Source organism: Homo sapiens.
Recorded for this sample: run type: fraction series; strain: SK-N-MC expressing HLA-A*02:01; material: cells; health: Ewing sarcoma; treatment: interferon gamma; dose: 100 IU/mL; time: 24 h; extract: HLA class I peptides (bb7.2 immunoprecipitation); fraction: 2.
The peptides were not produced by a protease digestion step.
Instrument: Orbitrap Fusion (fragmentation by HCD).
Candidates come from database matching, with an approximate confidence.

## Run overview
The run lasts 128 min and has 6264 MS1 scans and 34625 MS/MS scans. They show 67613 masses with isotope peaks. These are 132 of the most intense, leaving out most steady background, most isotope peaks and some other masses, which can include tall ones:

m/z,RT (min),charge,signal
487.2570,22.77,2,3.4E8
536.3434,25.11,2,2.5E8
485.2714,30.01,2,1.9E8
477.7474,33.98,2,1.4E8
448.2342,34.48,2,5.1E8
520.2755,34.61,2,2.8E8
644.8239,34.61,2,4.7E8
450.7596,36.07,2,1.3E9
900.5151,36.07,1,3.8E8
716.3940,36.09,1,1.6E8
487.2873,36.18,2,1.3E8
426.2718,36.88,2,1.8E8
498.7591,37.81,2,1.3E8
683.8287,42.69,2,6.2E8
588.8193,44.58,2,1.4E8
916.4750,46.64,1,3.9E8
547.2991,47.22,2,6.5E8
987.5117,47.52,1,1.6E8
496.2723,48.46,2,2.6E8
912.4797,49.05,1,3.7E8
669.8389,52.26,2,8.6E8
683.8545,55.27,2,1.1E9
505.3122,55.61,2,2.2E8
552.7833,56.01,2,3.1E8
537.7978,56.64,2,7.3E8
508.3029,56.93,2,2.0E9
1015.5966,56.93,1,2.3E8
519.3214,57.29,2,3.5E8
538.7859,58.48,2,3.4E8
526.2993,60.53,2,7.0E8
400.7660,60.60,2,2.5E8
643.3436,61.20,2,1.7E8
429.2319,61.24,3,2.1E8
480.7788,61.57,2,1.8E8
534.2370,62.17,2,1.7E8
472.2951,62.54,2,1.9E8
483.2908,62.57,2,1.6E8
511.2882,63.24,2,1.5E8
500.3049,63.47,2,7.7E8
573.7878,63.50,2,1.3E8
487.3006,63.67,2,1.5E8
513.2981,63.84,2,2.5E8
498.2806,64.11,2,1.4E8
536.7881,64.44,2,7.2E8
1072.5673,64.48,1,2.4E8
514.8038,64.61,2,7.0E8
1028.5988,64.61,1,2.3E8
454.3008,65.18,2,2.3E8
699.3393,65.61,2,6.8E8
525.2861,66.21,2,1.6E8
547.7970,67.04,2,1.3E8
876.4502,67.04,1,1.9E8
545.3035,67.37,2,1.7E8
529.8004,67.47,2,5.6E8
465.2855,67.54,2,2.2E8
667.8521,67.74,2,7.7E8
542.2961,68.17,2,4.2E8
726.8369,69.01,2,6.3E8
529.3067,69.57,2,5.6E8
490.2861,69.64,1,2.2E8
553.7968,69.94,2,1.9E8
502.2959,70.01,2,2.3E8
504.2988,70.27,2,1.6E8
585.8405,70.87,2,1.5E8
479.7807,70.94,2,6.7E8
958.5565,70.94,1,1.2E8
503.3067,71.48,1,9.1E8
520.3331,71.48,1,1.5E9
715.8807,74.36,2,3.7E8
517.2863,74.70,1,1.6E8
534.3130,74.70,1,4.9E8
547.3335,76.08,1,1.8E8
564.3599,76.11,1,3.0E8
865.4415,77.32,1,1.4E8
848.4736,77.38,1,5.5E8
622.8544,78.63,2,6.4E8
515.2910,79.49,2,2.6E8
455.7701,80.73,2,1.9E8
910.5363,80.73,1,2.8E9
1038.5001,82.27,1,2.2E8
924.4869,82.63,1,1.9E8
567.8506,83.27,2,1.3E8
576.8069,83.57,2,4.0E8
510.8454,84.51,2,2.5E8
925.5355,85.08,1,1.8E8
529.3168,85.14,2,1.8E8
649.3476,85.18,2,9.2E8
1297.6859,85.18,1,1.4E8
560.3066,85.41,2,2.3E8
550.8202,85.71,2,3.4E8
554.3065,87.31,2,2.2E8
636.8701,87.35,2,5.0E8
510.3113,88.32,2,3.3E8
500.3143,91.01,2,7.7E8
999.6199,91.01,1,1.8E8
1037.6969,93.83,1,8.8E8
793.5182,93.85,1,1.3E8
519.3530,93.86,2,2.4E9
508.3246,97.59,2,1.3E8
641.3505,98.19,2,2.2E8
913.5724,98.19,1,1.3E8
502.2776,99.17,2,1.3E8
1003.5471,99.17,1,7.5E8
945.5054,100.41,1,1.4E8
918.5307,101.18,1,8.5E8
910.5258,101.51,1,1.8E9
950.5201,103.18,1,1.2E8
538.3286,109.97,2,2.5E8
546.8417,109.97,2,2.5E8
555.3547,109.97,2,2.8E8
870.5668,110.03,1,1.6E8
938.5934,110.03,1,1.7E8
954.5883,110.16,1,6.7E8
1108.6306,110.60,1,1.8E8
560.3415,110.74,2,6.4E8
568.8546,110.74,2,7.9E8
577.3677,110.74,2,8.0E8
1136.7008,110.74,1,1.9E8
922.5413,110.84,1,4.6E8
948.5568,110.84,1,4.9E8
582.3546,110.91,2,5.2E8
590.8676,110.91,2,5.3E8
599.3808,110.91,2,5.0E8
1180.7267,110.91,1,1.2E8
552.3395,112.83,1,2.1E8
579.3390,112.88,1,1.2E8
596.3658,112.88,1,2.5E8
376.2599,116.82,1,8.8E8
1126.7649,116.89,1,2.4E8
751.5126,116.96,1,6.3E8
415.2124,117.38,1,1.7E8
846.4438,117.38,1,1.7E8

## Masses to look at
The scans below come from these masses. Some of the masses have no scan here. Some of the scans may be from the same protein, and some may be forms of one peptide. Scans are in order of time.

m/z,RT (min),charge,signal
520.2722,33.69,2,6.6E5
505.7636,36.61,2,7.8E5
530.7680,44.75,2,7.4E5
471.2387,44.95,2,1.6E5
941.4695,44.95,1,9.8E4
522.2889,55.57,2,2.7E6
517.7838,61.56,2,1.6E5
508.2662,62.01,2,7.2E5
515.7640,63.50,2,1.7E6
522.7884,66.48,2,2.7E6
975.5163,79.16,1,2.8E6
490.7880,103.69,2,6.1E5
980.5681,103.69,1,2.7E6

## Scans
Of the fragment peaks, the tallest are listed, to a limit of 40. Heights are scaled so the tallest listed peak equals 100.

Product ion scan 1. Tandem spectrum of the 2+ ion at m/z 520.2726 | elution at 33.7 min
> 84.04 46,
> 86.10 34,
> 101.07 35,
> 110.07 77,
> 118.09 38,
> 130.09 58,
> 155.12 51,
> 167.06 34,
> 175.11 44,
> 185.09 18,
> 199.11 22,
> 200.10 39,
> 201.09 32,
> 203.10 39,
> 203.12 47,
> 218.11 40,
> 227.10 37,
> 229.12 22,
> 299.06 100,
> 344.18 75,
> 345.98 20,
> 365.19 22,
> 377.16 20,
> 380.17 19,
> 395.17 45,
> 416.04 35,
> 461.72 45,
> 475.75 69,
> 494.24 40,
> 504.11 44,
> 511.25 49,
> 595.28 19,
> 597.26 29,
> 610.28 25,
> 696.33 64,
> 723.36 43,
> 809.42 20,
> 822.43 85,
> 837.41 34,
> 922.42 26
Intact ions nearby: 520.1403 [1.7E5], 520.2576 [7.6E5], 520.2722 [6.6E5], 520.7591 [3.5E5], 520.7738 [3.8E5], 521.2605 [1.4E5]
Peak identities: 218.11 y2+ +QA | 809.42 y7+ | 610.28 b5+ | 723.36 b6+ +I | 822.43 b7+ +V | 475.75 b8++ +Q | 200.10 y2-H2O+ | 201.09 y2-NH3+ | 203.12 a2+ | 365.19 int(NHI) | 380.17 int(QNH) | 84.04 imm Q-NH3 | 86.10 imm L/I | 101.07 imm Q | 110.07 imm H
Candidate peptides:
- VMQNHIVQA [0.99]
Another precursor seems to contribute: TTEQHVPEV, 2+, precursor 520.26. Ions: 118.09 y1+ | 203.10 b2+ | 344.18 y3+ | 597.26 b5+ | 696.33 b6+ | 837.41 y7+ | 922.42 b8+

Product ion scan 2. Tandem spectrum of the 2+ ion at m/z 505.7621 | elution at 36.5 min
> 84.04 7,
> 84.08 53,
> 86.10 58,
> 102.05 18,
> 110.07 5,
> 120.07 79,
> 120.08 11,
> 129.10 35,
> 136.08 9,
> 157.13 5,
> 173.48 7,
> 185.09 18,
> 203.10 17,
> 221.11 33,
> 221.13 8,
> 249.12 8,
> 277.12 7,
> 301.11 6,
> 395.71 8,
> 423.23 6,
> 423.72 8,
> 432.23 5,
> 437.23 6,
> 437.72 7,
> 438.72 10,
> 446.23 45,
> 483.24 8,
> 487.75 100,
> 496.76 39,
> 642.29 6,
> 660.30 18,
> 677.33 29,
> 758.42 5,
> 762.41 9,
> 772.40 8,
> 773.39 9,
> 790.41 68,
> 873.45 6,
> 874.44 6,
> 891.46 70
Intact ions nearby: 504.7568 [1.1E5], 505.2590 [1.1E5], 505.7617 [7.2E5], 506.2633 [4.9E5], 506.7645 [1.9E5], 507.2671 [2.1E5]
Peak identities: 120.07 y1+ +T | 221.11 y2+ +T | 677.33 b6+ | 790.41 b7+ +L | 395.71 b7++ | 891.46 b8+ +T | 446.23 b8++ | 102.05 y1-H2O+ | 203.10 y2-H2O+ | 660.30 b6-NH3+ | 772.40 b7-H2O+ | 773.39 b7-NH3+ | 873.45 b8-H2O+ | 874.44 b8-NH3+ | 437.23 b8-H2O++ | 437.72 b8-NH3++ | 762.41 a7+ | 496.76 precursor-H2O++ | 221.13 int(TF-CO) | 249.12 int(TF) | 277.12 int(FE) | 301.11 int(EGN) | 84.04 imm E-H2O | 84.08 imm K-NH3 | 86.10 imm L/I | 120.08 imm F
Candidate peptides:
- KTFEGNLTT [0.90]

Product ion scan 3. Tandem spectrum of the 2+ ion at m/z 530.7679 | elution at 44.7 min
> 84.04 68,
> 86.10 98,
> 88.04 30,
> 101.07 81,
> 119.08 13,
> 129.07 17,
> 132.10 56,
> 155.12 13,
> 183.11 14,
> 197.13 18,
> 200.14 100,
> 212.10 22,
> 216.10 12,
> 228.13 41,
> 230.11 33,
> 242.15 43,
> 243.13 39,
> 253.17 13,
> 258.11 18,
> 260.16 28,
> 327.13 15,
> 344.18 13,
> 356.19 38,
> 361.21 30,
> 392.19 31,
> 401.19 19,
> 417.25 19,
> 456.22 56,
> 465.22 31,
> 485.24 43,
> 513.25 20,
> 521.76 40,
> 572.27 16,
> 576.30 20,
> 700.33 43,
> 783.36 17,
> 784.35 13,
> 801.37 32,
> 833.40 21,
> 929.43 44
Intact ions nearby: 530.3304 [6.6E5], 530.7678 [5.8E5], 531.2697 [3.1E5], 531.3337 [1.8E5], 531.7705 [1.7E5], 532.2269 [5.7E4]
Peak identities: 132.10 y1+ +L | 260.16 y2+ +Q | 361.21 y3+ +T | 576.30 y5+ +SQ | 833.40 y7+ +QE | 228.13 b2+ +NL | 356.19 b3+ +Q | 485.24 b4+ +E | 572.27 b5+ +S | 700.33 b6+ +Q | 801.37 b7+ +T | 929.43 b8+ +Q | 242.15 y2-H2O+ | 243.13 y2-NH3+ | 344.18 y3-NH3+ | 783.36 b7-H2O+ | 784.35 b7-NH3+ | 200.14 a2+ | 521.76 precursor-H2O++ | 212.10 int(QT-H2O) | 216.10 int(SQ) | 230.11 int(QT) | 258.11 int(QE) | 84.04 imm E-H2O | 86.10 imm L/I | 101.07 imm Q
Candidate peptides:
- NLQESQTQL [0.99]

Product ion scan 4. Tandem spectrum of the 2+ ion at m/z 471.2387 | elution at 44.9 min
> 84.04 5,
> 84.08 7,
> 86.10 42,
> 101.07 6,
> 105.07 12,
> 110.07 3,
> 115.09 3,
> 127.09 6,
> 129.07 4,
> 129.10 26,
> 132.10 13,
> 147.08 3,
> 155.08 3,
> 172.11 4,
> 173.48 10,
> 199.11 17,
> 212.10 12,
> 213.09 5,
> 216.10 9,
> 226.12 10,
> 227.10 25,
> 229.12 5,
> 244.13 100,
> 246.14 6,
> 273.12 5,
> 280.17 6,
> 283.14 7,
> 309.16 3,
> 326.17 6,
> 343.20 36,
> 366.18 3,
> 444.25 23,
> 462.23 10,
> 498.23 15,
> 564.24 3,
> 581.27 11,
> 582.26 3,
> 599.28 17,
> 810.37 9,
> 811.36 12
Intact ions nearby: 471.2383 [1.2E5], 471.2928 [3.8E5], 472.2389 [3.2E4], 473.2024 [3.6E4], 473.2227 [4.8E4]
Peak identities: 132.10 y1+ +I | 246.14 y2+ +N | 343.20 y3+ +P | 444.25 y4+ +T | 216.10 b2+ +SQ | 273.12 b3+ +G | 498.23 b5+ +PQ | 599.28 b6+ +T | 810.37 b8+ +PN | 229.12 y2-NH3+ | 326.17 y3-NH3+ | 581.27 b6-H2O+ | 462.23 precursor-H2O++ | 127.09 int(GP-CO) | 155.08 int(GP) | 199.11 int(TP) | 212.10 int(PN) | 226.12 int(PQ) | 283.14 int(QGP) | 84.04 imm Q-NH3 | 86.10 imm L/I | 101.07 imm Q
Candidate peptides:
- SQGPQTPNI [0.99]

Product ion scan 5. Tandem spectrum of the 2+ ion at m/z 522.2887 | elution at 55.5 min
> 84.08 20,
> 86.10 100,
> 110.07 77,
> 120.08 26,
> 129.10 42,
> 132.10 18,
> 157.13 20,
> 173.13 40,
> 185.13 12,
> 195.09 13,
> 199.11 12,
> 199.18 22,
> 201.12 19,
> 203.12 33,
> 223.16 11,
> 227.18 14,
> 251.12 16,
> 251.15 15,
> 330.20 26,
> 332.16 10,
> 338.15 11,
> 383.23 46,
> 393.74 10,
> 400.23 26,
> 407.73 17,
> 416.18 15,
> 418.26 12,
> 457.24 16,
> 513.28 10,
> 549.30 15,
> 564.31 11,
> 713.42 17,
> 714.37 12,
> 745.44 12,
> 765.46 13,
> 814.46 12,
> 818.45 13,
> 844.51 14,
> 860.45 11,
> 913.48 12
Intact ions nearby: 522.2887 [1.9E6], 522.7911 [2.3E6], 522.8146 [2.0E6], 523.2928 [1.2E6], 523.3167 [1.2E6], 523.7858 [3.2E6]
Peak identities: 132.10 y1+ +L | 330.20 y3+ +PT | 765.46 y7+ | 383.23 y7++ | 416.18 b3+ +FMH | 714.37 b6+ +GKI | 251.12 a2+ | 513.28 precursor-H2O++ | 195.09 int(HG) | 199.11 int(PT) | 84.08 imm K-NH3 | 86.10 imm L/I | 110.07 imm H | 120.08 imm F
Candidate peptides:
- FMHGKIPTL [0.90]

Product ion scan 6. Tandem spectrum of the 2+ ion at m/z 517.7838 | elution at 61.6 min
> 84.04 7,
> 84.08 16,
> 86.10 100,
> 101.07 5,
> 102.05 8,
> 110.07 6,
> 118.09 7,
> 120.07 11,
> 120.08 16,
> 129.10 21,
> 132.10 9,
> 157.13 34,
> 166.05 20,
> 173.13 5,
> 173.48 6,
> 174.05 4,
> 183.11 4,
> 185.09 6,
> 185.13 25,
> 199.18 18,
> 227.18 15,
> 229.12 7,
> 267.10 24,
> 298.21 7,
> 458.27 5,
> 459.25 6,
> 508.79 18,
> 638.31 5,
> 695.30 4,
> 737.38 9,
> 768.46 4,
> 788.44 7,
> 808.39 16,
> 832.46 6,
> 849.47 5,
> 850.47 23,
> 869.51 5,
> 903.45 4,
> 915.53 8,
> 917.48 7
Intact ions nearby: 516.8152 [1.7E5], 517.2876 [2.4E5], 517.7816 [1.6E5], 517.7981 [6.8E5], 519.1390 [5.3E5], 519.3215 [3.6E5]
Peak identities: 166.05 y1+ +M[+15.9949] | 267.10 y2+ +T | 695.30 y7+ | 808.39 y8+ +I | 227.18 b2+ +IL | 768.46 b8+ | 869.51 b9+ +T | 102.05 y1-CH4SO+ | 903.45 y9-H2O+ | 199.18 a2+ | 84.04 imm Q-NH3 | 86.10 imm L/I | 101.07 imm Q
Candidate peptides:
- ILIGGQSVTM[+15.9949] [0.90]

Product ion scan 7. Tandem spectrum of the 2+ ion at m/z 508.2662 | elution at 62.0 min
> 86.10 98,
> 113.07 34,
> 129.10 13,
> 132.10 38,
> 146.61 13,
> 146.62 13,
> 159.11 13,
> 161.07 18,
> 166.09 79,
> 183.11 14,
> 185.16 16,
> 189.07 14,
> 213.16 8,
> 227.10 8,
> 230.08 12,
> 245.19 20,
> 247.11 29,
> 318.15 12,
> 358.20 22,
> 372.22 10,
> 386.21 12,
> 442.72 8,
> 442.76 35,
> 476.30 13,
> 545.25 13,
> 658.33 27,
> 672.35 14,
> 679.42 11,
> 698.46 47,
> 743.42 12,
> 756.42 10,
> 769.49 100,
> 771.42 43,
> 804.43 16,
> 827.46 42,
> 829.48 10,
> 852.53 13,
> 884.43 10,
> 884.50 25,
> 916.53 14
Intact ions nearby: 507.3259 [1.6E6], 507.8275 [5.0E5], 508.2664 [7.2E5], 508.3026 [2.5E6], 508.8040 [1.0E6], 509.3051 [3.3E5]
Peak identities: 132.10 y1+ +L | 358.20 y3+ +PE | 756.42 y6+ +ERI | 827.46 y7+ +A | 189.07 b2+ +GM | 545.25 b5+ +AER | 658.33 b6+ +I | 884.43 b8+ +PE | 442.72 b8++ | 161.07 a2+ | 86.10 imm L/I
Candidate peptides:
- GMAERIPEL [0.99]
Another precursor seems to contribute: VM[+15.9949]APRTVLL, 2+, precursor 508.30. Ions: 245.19 y2+ | 247.11 b2+ | 318.15 b3+ | 672.35 b6+ | 698.46 y6+ | 769.49 y7+ | 771.42 b7+ | 884.50 b8+ | 916.53 y8+

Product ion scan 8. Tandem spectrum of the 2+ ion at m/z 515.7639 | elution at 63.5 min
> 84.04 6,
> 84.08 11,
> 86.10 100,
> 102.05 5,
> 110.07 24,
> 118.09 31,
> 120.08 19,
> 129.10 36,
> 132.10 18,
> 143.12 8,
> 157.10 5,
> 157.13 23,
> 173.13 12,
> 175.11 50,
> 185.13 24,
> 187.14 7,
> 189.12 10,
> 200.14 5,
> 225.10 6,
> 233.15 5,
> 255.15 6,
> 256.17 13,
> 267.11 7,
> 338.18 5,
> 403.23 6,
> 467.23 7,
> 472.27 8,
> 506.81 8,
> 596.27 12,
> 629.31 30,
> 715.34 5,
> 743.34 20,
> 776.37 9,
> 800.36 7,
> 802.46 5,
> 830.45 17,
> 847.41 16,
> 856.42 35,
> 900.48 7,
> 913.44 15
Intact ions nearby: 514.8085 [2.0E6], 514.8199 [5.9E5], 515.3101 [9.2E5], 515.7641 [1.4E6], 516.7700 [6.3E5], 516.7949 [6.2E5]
Peak identities: 118.09 y1+ +V | 175.11 y2+ +G | 338.18 b3+ +LSH | 467.23 b4+ +E | 596.27 b5+ +E | 743.34 b6+ +F | 856.42 b7+ +L | 913.44 b8+ +G | 157.10 y2-H2O+ | 173.13 a2+ | 715.34 a6+ | 225.10 int(SH) | 267.11 int(HE) | 84.04 imm E-H2O | 86.10 imm L/I | 102.05 imm E | 110.07 imm H | 120.08 imm F
Candidate peptides:
- LSHEEFLGV [0.99]
Another precursor seems to contribute: ALAFPYNHV, 2+, precursor 516.27. Ions: 185.13 b2+ | 255.15 y2+ | 256.17 b3+ | 403.23 b4+ | 629.31 y5+ | 776.37 y6+ | 847.41 y7+

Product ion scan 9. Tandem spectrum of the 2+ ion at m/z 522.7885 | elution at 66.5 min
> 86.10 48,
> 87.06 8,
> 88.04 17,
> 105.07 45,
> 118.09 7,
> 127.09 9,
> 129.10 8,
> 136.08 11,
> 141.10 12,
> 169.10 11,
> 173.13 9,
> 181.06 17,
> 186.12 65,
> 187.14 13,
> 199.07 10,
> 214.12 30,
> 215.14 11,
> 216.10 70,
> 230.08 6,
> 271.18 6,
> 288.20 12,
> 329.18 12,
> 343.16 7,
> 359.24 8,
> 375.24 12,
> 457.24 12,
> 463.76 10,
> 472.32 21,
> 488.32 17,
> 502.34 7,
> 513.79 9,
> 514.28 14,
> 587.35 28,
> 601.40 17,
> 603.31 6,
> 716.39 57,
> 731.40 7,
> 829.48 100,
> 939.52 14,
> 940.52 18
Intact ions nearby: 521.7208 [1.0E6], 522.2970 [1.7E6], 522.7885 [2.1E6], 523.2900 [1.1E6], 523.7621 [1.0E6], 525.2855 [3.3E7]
Peak identities: 288.20 y2+ +RL | 472.32 y4+ +AI | 587.35 y5+ +D | 716.39 y6+ +E | 829.48 y7+ +L | 216.10 b2+ +SQ | 329.18 b3+ +L | 457.24 b8++ | 271.18 y2-NH3+ | 939.52 y8-H2O+ | 940.52 y8-NH3+ | 199.07 b2-NH3+ | 513.79 precursor-H2O++ | 514.28 precursor-NH3++ | 86.10 imm L/I | 88.04 imm D
Candidate peptides:
- SQLEDAIRL [0.99]

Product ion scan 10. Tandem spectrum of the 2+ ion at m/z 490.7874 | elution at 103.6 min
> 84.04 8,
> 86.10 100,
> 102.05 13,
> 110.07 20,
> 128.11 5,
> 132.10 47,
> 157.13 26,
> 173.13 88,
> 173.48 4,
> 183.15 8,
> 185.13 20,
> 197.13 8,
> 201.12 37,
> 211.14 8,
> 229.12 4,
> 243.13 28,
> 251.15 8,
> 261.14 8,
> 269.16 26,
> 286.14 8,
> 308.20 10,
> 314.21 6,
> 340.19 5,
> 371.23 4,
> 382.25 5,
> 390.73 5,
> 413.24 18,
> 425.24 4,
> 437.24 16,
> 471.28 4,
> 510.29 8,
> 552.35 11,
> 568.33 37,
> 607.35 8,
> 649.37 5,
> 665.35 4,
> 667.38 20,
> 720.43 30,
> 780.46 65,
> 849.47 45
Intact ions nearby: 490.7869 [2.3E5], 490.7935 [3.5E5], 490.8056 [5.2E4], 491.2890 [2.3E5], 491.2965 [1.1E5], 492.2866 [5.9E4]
Peak identities: 132.10 y1+ +L | 261.14 y2+ +E | 471.28 y4+ +PL | 568.33 y5+ +P | 185.13 b2+ +AL | 413.24 b4+ +LD | 510.29 b5+ +P | 607.35 b6+ +P | 720.43 b7+ +L | 849.47 b8+ +E | 243.13 y2-H2O+ | 665.35 y6-H2O+ | 157.13 a2+ | 183.15 int(PL-CO) | 211.14 int(PL) | 229.12 int(LD) | 308.20 int(PPL) | 340.19 int(PLE) | 437.24 int(PPLE) | 84.04 imm E-H2O | 86.10 imm L/I | 102.05 imm E
Candidate peptides:
- ALLDPPLEL [0.99]
Another precursor seems to contribute: SILDGLIHL, 2+, precursor 490.79. Ions: 201.12 b2+ | 269.16 y2+ | 314.21 b3+ | 382.25 y3+ | 552.35 y5+ | 667.38 y6+ | 780.46 y7+

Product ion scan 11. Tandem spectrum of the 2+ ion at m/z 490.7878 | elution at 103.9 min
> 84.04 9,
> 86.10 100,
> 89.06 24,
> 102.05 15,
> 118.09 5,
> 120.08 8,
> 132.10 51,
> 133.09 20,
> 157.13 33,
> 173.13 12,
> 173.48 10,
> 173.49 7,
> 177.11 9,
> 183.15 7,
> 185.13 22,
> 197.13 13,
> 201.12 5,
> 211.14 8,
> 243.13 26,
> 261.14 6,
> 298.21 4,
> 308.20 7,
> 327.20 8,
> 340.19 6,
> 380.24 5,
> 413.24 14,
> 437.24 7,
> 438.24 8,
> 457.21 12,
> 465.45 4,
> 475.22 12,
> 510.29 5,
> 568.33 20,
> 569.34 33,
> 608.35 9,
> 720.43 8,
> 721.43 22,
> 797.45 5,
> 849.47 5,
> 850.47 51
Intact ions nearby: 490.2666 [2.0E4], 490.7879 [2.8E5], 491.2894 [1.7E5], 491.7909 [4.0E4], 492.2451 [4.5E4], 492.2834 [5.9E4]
Same precursor as scan 10 and at about the same time. Shared peaks include that scan's b2+, b4+, b5+, b7+, b8+, y1+, y2+ and y5+.
Peak identities: 132.10 y1+ +L | 261.14 y2+ +E | 568.33 y5+ +PPL | 185.13 b2+ +AL | 298.21 b3+ +L | 413.24 b4+ +D | 510.29 b5+ +P | 720.43 b7+ +PL | 849.47 b8+ +E | 243.13 y2-H2O+ | 157.13 a2+ | 183.15 int(PL-CO) | 211.14 int(PL) | 308.20 int(PPL) | 340.19 int(PLE) | 437.24 int(PPLE) | 84.04 imm E-H2O | 86.10 imm L/I | 102.05 imm E
Candidate peptides:
- ALLDPPLEL [0.99]

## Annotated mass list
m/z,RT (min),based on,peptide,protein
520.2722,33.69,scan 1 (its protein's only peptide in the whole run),VMQNHIVQA,USP36 (rests on one peptide)
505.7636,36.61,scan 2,KTFEGNLTT,PRPF8
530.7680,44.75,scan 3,NLQESQTQL,BICD1
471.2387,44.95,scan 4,SQGPQTPNI,BICD1
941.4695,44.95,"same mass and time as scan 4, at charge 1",SQGPQTPNI,BICD1
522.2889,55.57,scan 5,FMHGKIPTL,PRPF8
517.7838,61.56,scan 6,ILIGGQSVTM[+15.9949],ACSL3
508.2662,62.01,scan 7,GMAERIPEL,ACSL3
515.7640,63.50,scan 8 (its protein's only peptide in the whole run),LSHEEFLGV,MICU2 (rests on one peptide)
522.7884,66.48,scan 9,SQLEDAIRL,BICD1 (or a close relative)
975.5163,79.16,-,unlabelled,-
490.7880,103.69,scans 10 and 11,ALLDPPLEL,SH3BP4
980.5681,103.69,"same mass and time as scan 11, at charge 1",ALLDPPLEL,SH3BP4

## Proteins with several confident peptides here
- Scans 2 and 5: 2 peptides of Pre-mRNA-processing-splicing factor 8 (PRPF8, Q6P2Q9). These scans cover residues 1561-1569 and 1792-1800 of its 2335 residues.
- Scans 3, 4 and 9: 3 peptides of Protein bicaudal D homolog 1 (BICD1, Q96G01). These scans cover residues 215-223, 346-354 and 839-847 of its 975 residues. 1 of the peptides could also come from a close relative.
- Scans 6 and 7: 2 peptides of Fatty acid CoA ligase Acsl3 (ACSL3, O95573). These scans cover residues 310-318 and 528-537 of its 720 residues.